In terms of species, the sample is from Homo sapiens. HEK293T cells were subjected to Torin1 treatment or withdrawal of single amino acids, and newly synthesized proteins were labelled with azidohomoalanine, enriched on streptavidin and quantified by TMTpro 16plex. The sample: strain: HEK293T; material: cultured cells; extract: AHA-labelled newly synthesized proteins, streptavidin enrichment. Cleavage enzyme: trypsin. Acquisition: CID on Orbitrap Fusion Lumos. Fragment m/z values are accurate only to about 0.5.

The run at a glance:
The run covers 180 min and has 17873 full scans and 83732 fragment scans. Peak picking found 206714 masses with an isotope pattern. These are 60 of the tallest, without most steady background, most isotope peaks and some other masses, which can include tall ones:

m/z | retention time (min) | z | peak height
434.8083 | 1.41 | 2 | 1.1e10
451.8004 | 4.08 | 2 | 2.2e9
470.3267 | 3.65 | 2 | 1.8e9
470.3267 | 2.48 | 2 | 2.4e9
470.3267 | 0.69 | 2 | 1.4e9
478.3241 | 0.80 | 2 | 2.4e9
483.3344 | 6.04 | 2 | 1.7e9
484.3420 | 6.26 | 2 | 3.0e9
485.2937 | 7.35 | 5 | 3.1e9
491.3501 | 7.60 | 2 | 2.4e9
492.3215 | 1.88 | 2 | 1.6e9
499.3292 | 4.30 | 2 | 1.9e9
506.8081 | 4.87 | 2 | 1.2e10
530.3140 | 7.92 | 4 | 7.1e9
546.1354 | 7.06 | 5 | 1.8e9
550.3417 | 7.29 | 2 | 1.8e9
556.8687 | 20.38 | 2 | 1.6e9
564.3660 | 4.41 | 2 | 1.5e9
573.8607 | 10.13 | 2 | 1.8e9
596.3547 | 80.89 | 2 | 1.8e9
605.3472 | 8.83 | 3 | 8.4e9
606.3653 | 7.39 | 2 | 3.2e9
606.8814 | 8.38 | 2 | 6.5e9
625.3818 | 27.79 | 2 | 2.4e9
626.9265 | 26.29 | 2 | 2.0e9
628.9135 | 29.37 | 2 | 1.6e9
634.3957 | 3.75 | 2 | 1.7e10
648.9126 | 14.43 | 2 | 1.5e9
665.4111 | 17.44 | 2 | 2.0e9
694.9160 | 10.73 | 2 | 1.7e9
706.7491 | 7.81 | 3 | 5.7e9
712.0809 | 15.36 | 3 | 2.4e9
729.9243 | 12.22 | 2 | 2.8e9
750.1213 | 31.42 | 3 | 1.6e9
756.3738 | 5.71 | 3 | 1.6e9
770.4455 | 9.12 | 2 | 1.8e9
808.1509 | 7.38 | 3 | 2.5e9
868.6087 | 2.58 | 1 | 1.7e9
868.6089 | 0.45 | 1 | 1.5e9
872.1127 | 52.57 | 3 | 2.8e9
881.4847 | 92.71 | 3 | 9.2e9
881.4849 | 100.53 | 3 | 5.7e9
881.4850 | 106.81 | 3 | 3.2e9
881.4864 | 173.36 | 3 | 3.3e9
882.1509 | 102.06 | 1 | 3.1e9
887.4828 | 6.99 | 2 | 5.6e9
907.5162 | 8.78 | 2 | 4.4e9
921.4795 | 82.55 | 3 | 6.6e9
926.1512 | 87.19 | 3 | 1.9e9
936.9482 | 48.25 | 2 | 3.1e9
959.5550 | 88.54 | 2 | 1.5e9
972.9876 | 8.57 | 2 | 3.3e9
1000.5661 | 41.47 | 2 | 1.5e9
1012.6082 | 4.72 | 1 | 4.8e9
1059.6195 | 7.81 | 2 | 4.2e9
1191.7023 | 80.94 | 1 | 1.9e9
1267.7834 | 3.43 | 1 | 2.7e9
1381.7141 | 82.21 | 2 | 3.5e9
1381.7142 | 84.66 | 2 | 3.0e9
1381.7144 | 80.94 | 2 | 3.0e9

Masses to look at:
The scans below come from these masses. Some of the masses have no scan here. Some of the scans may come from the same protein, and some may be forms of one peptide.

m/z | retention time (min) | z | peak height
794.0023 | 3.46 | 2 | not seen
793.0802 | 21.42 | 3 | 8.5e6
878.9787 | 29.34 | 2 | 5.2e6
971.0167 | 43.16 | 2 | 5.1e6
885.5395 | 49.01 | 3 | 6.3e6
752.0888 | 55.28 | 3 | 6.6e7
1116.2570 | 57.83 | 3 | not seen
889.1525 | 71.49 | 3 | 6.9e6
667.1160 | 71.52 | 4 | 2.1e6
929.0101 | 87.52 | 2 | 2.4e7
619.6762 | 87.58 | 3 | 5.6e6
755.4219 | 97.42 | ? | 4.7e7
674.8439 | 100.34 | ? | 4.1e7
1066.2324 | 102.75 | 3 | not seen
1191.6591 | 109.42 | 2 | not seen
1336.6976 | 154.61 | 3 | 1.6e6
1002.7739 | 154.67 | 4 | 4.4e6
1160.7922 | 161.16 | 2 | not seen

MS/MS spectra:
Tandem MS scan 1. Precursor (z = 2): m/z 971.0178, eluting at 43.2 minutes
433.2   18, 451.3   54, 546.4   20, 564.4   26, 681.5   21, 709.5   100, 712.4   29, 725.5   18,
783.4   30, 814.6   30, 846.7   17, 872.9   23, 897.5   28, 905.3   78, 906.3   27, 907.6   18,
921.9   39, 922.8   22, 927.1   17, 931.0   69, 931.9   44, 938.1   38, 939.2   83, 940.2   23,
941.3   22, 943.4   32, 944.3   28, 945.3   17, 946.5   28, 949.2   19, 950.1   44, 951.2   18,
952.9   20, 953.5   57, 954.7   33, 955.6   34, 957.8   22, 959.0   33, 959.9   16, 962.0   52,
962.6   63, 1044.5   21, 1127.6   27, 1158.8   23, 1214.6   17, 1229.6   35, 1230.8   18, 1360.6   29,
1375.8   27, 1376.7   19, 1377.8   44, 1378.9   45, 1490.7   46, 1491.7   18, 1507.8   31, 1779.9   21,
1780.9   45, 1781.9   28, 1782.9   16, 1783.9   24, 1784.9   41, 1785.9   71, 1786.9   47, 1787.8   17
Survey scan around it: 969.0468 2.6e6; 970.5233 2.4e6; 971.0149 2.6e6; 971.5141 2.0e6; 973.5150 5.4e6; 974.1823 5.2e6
Proposed sequence: [+304.2071]-EFMANTESYLK[+304.2071] (prob. 0.99)
From: DNA replication complex GINS protein SLD5 (GINS4, Q9BRT9)
Labelled peaks:
- 433.2: y(1)-H2O
- 451.3: y(1)
- 546.4: y(2)-H2O
- 564.4: y(2)
- 709.5: y(3)-H2O
- 712.4: b(3)
- 783.4: b(4)
- 814.6: y(4)
- 897.5: b(5)
- 943.4: y(5)
- 962.0: precursor-H2O^2
- 1044.5: y(6)
- 1127.6: b(7)
- 1158.8: y(7)
- 1214.6: b(8)
- 1229.6: y(8)
- 1360.6: b(9)-NH3 or y(9)
- 1490.7: b(10)
- 1491.7: b(10)+i
- 1507.8: y(10)

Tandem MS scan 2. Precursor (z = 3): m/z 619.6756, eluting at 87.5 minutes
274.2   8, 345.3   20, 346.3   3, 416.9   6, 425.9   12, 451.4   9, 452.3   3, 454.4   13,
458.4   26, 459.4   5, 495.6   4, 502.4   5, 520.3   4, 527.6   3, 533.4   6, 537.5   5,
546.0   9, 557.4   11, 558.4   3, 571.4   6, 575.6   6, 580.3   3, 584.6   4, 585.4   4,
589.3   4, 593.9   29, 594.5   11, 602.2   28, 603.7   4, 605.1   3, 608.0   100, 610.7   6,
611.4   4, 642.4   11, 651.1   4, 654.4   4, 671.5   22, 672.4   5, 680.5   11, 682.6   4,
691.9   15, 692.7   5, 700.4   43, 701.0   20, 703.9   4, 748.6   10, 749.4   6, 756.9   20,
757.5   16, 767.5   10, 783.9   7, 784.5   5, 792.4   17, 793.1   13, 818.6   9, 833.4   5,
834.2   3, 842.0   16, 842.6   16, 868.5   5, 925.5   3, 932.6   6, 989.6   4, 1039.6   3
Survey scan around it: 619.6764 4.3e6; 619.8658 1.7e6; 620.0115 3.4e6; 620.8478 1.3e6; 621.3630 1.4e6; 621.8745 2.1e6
Proposed sequence: [+304.2071]-LDFSTGNFNVLAVR (prob. 0.99)
From: Translocating chain-associated membrane protein 1 (TRAM1, Q15629)
Labelled peaks:
- 274.2: y(2)
- 345.3: y(3)
- 458.4: y(4)
- 459.4: y(4)+i
- 495.6: y(9)^2
- 520.3: b(7)^2
- 533.4: b(2)
- 546.0: y(10)^2
- 557.4: y(5)
- 558.4: y(5)+i
- 589.3: y(11)^2
- 593.9: b(8)^2
- 651.1: b(9)^2
- 671.5: y(6)
- 672.4: y(6)+i
- 680.5: b(3)
- 700.4: b(10)^2
- 756.9: b(11)^2
- 767.5: b(4)
- 792.4: b(12)^2
- 818.6: y(7)
- 842.0: b(13)^2
- 868.5: b(5)
- 925.5: b(6)
- 932.6: y(8)
- 989.6: y(9)
- 1039.6: b(7)

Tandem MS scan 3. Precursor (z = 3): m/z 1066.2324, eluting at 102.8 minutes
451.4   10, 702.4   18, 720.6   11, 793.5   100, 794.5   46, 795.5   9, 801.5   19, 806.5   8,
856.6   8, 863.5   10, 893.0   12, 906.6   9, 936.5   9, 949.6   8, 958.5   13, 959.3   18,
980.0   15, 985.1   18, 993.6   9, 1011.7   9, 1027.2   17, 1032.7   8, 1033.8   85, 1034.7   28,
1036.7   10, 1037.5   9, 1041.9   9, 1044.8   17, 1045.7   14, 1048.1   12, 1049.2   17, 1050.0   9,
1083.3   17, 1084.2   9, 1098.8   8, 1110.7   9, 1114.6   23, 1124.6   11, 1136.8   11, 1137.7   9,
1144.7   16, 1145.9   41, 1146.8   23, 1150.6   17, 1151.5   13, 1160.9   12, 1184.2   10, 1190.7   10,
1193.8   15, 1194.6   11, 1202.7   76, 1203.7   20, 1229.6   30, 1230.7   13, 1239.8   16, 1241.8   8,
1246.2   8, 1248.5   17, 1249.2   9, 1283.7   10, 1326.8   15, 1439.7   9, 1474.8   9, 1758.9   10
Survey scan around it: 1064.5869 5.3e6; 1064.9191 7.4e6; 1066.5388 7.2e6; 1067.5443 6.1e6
Proposed sequence: [+304.2071]-LEDAESSNPNLQ[+0.9840]SLLSTDALPSASK[+304.2071] (prob. 0.45); [+304.2071]-LEDAESSN[+0.9840]PNLQSLLSTDALPSASK[+304.2071] (prob. 0.10); [+304.2071]-LEDAESSNPN[+0.9840]LQSLLSTDALPSASK[+304.2071] (prob. 0.10); [+304.2071]-LEDAESSNPNLQSLLSTDALPSASK[+304.2071] isolated at M+1 (prob. 0.05); another sequence or form (prob. 0.30)
From: Histone chaperone ASF1A (ASF1A, Q9Y294), if the peptide is right
Labelled peaks for the leading candidate:
- 451.4: y(1)
- 793.5: y(5)
- 794.5: y(5)+i
- 906.6: y(6)
- 949.6: b(6)
- 959.3: b(15)^2
- 993.6: b(16)-H2O^2
- 1036.7: b(7)
- 1110.7: b(18)^2
- 1124.6: y(19)^2
- 1145.9: b(19)^2
- 1150.6: b(8)
- 1151.5: b(8)+i
- 1193.8: y(9)
- 1194.6: y(9)+i
- 1202.7: b(20)^2
- 1229.6: b(9)-H2O
- 1230.7: b(9)-H2O+i
- 1474.8: b(11)

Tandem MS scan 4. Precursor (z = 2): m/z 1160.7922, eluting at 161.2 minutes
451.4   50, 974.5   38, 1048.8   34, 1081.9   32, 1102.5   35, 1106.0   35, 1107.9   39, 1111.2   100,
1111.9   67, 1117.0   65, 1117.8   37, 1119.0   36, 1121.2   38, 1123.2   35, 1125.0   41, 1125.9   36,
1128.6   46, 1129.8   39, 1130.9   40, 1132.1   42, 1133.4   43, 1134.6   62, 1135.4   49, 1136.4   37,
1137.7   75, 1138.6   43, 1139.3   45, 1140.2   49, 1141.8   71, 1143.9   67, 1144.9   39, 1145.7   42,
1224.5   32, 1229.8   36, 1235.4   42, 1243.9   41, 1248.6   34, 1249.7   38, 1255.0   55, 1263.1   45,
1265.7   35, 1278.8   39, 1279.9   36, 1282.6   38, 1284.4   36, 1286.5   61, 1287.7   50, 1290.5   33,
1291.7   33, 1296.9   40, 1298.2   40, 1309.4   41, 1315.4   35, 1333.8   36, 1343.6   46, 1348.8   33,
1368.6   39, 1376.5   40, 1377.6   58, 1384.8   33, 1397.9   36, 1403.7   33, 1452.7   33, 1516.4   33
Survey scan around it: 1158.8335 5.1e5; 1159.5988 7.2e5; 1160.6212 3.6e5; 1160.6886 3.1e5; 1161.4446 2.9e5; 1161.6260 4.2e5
Proposed sequence: unidentified

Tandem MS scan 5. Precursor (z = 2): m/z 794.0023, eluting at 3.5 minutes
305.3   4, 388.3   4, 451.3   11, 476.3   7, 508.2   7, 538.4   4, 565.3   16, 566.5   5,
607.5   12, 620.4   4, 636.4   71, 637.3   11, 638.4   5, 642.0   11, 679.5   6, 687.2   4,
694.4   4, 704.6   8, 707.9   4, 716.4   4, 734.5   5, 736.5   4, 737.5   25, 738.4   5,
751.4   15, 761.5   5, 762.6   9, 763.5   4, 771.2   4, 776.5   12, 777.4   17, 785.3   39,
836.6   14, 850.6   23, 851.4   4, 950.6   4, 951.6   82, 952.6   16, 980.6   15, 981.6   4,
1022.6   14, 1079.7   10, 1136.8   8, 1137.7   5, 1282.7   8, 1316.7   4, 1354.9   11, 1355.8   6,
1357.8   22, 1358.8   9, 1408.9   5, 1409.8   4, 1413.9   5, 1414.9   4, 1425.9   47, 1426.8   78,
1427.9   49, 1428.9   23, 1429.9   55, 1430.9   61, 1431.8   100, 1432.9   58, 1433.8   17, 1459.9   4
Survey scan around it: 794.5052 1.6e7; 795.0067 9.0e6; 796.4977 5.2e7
Proposed sequence: [+304.2071]-K[+304.2071]VDAGGK[+304.2071] (prob. 0.99)
From: Large ribosomal subunit protein eL6 (RPL6, Q02878)
Labelled peaks:
- 451.3: y(1)
- 508.2: y(2)
- 565.3: y(3)
- 566.5: y(3)+i
- 636.4: y(4)
- 637.3: y(4)+i
- 734.5: y(5)-NH3
- 737.5: b(1)
- 738.4: b(1)+i
- 751.4: y(5)
- 785.3: precursor-H2O^2
- 836.6: b(2)
- 850.6: y(6)
- 851.4: y(6)+i
- 951.6: b(3)
- 952.6: b(3)+i
- 1022.6: b(4)
- 1079.7: b(5)
- 1136.8: b(6)
- 1137.7: b(6)+i

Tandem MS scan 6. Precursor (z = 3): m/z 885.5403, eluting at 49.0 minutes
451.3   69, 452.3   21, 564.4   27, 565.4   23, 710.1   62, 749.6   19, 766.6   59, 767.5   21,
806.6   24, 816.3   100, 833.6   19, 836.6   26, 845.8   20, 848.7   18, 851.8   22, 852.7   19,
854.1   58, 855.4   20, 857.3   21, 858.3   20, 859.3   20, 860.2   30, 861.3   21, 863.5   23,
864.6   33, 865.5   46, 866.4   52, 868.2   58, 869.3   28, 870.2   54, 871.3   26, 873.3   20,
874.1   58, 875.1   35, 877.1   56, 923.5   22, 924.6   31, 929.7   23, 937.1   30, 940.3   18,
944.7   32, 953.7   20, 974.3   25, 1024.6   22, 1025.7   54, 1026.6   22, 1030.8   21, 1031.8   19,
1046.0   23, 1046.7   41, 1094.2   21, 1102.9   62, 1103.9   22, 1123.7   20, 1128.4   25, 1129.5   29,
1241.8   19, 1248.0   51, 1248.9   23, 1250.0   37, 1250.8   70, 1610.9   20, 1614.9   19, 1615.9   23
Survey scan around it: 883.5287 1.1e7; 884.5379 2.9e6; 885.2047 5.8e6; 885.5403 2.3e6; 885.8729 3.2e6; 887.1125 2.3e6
Proposed sequence: [+304.2071]-DLK[+304.2071]PQN[+0.9840]ILVTSSGQIK[+304.2071] (prob. 0.50); [+304.2071]-DLK[+304.2071]PQ[+0.9840]NILVTSSGQIK[+304.2071] (prob. 0.45)
From: Cyclin-dependent kinase 6 (CDK6, Q00534)
Labelled peaks for the leading candidate:
- 451.3: y(1)
- 452.3: y(1)+i
- 564.4: y(2)
- 710.1: b(7)^2
- 749.6: y(4)
- 766.6: b(8)^2
- 816.3: b(9)^2
- 836.6: y(5)
- 845.8: y(13)^2
- 866.4: b(10)^2
- 923.5: y(6)
- 944.7: b(12)-H2O^2
- 953.7: b(12)^2
- 1024.6: y(7)
- 1046.0: b(14)^2
- 1102.9: b(15)^2
- 1123.7: y(8)

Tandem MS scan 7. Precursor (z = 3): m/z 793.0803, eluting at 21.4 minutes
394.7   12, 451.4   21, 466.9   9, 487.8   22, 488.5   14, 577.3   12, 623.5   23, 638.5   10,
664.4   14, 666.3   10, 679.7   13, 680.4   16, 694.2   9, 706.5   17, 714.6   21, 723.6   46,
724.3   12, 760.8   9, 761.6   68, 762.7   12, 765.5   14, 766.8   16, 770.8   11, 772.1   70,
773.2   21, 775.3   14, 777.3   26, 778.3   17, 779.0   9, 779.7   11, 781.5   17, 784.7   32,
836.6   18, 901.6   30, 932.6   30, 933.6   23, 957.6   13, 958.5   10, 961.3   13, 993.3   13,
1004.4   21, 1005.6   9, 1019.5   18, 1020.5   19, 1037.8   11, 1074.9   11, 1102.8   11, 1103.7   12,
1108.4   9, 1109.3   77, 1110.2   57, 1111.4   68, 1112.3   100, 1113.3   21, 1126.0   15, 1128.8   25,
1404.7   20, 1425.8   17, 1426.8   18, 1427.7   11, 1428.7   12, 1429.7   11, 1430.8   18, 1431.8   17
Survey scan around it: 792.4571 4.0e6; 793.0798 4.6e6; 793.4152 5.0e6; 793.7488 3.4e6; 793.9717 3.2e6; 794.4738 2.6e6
Proposed sequence: [+304.2071]-TRPEGEPSSLSPEELAFAR (prob. 0.99)
From: DNA replication complex GINS protein SLD5 (GINS4, Q9BRT9)
Labelled peaks:
- 394.7: b(4)^2
- 466.9: y(8)^2
- 487.8: b(6)^2
- 577.3: y(5)
- 623.5: b(9)^2
- 679.7: b(10)^2
- 706.5: y(6)
- 723.6: b(11)^2
- 766.8: y(14)^2
- 772.1: b(12)^2
- 836.6: b(13)^2
- 932.6: y(8)
- 933.6: y(8)+i
- 957.6: b(15)^2 or b(6)-NH3
- 993.3: b(16)^2
- 1019.5: y(9)

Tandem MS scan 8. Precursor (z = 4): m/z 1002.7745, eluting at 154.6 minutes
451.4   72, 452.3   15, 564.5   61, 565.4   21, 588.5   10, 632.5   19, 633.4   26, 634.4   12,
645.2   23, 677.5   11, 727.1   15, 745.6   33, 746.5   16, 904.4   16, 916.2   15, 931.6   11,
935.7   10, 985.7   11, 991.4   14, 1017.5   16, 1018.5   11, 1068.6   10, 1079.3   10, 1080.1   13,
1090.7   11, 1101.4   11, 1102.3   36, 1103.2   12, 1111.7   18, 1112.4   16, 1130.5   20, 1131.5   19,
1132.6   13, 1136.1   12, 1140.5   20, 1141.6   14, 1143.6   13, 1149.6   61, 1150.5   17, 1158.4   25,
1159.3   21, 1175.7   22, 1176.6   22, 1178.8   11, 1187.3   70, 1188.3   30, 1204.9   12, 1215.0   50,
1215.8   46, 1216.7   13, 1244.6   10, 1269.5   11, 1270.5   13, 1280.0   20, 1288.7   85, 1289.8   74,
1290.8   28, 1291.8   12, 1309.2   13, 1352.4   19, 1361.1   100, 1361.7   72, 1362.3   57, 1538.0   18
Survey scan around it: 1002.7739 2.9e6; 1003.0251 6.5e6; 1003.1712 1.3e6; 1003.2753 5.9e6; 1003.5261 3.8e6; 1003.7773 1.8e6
Proposed sequence: [+304.2071]-LTIIGEEDLPSEEVDQELIEDSQWEEILK[+304.2071] (prob. 0.90)
From: 3'(2'),5'-bisphosphate nucleotidase 1 (BPNT1, O95861)
Labelled peaks:
- 451.4: y(1)
- 452.3: y(1)+i
- 564.5: y(2)
- 565.4: y(2)+i
- 632.5: b(3)
- 677.5: y(3)
- 745.6: b(4)
- 746.5: b(4)+i
- 931.6: b(6)
- 935.7: y(5)
- 1158.4: b(18)^2
- 1175.7: b(8)
- 1215.0: b(19)^2
- 1288.7: b(9)
- 1289.8: b(9)+i
- 1361.1: y(20)^2

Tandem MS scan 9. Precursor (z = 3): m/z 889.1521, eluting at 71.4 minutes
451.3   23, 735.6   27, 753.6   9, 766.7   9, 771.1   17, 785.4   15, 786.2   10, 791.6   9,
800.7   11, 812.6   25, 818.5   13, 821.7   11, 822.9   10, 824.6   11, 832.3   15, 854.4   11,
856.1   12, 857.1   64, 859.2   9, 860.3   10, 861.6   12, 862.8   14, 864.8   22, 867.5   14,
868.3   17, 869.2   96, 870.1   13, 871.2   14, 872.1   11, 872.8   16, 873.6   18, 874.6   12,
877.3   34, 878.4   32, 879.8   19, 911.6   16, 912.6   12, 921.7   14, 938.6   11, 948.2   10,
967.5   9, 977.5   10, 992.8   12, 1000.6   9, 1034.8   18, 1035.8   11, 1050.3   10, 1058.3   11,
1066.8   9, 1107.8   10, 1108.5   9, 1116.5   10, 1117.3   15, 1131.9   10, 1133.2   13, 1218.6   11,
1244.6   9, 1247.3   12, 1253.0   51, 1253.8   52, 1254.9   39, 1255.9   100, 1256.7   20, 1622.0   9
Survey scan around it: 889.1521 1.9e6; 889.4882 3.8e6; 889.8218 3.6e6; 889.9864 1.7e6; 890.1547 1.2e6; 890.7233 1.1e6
Proposed sequence: [+304.2071]-ETYGLVETFNLRPNEFK[+304.2071] (prob. 0.90)
From: ATP synthase mitochondrial F1 complex assembly factor 1 (ATPAF1, Q5TC12)
Labelled peaks:
- 451.3: y(1)
- 785.4: y(10)^2
- 864.8: b(12)^2
- 938.6: y(5)
- 967.5: b(6)
- 1034.8: b(15)^2

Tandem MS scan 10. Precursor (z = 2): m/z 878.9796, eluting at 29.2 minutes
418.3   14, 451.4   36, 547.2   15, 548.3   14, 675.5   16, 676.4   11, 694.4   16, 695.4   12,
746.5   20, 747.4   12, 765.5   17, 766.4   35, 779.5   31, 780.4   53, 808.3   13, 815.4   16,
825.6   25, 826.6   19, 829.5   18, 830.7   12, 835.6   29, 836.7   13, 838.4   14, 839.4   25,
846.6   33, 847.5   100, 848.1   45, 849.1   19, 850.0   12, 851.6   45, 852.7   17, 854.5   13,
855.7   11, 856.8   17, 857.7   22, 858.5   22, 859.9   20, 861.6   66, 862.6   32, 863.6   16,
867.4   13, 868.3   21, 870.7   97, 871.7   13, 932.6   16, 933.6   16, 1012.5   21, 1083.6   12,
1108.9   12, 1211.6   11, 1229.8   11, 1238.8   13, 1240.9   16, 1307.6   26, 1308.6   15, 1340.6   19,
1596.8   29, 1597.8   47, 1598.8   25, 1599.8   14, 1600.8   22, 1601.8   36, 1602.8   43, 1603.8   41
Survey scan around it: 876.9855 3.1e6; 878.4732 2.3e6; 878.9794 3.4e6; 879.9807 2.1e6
Proposed sequence: [+304.2071]-LEQAWMNEK[+304.2071] (prob. 0.90)
From: DNA replication complex GINS protein SLD5 (GINS4, Q9BRT9)
Labelled peaks:
- 418.3: b(1)
- 451.4: y(1)
- 547.2: b(2)
- 675.5: b(3)
- 694.4: y(3)
- 746.5: b(4)
- 747.4: b(4)+i
- 808.3: y(4)-NH3
- 825.6: y(4)
- 932.6: b(5)

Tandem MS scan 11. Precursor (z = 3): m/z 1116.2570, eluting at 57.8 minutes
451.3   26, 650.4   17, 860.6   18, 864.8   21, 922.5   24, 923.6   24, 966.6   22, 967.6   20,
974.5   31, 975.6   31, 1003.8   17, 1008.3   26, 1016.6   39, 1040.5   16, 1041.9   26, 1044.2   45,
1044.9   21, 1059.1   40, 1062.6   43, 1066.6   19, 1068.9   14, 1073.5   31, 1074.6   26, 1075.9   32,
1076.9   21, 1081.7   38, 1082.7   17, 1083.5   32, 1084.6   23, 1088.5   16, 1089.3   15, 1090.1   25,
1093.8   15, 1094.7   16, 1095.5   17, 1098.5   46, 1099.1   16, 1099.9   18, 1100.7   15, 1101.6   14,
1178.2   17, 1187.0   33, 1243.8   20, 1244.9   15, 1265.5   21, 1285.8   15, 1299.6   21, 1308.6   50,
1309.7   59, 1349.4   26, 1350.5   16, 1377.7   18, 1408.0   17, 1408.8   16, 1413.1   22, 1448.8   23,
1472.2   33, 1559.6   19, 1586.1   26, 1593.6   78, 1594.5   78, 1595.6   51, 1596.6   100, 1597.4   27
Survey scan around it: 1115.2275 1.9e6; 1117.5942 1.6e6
Proposed sequence: unidentified

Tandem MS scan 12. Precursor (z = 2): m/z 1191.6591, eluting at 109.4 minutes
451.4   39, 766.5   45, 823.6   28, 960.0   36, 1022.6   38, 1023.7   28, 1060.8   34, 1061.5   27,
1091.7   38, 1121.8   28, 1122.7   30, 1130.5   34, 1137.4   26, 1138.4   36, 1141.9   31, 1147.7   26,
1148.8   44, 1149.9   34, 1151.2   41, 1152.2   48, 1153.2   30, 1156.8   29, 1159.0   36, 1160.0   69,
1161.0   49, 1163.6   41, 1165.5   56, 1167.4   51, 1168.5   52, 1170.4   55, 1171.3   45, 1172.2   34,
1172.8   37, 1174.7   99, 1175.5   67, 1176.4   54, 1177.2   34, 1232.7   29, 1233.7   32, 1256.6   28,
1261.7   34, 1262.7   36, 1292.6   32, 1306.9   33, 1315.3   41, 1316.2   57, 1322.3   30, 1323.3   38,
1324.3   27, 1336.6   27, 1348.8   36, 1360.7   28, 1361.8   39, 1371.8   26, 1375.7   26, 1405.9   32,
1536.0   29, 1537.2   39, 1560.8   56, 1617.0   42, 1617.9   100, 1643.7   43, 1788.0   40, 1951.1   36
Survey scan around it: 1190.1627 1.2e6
Proposed sequence: [+304.2071]-QYGLGPNGGIVTSLNLFATR (prob. 0.90)
From: GPN-loop GTPase 1 (GPN1, Q9HCN4)
Labelled peaks:
- 766.5: b(4)
- 823.6: b(5)
- 1022.6: y(9)
- 1023.7: y(9)+i
- 1091.7: b(8)
- 1121.8: y(10)
- 1148.8: b(9)
- 1149.9: b(9)+i
- 1261.7: b(10)
- 1348.8: y(13)
- 1360.7: b(11)
- 1617.0: y(16)

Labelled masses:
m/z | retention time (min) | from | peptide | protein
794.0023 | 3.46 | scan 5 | [+304.2071]-K[+304.2071]VDAGGK[+304.2071] | RPL6
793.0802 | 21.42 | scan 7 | [+304.2071]-TRPEGEPSSLSPEELAFAR | GINS4
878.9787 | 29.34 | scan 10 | [+304.2071]-LEQAWMNEK[+304.2071] | GINS4
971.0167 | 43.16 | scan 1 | [+304.2071]-EFMANTESYLK[+304.2071] | GINS4
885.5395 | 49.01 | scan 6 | [+304.2071]-DLK[+304.2071]PQN[+0.9840]ILVTSSGQIK[+304.2071] (site uncertain) | CDK6
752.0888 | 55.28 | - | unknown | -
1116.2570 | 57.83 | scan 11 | unknown | -
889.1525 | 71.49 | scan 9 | [+304.2071]-ETYGLVETFNLRPNEFK[+304.2071] | ATPAF1
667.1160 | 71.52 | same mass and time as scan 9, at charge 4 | [+304.2071]-ETYGLVETFNLRPNEFK[+304.2071] | ATPAF1
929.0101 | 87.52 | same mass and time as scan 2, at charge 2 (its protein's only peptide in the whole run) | [+304.2071]-LDFSTGNFNVLAVR | TRAM1 (rests on one peptide)
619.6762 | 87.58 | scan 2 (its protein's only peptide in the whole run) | [+304.2071]-LDFSTGNFNVLAVR | TRAM1 (rests on one peptide)
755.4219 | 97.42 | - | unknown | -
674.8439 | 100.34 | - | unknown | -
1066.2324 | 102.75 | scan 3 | [+304.2071]-LEDAESSNPNLQ[+0.9840]SLLSTDALPSASK[+304.2071] (only a guess) | ASF1A, if the peptide is right
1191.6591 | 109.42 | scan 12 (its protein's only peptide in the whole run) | [+304.2071]-QYGLGPNGGIVTSLNLFATR | GPN1 (rests on one peptide)
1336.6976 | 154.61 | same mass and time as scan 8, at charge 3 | [+304.2071]-LTIIGEEDLPSEEVDQELIEDSQWEEILK[+304.2071] | BPNT1
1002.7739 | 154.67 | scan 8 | [+304.2071]-LTIIGEEDLPSEEVDQELIEDSQWEEILK[+304.2071] | BPNT1
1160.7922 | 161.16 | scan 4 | unknown | -

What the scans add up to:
- Scans 1, 7 and 10: 3 peptides of DNA replication complex GINS protein SLD5 (GINS4, Q9BRT9). These scans cover residues 30-38 and 113-142 of its 223 residues.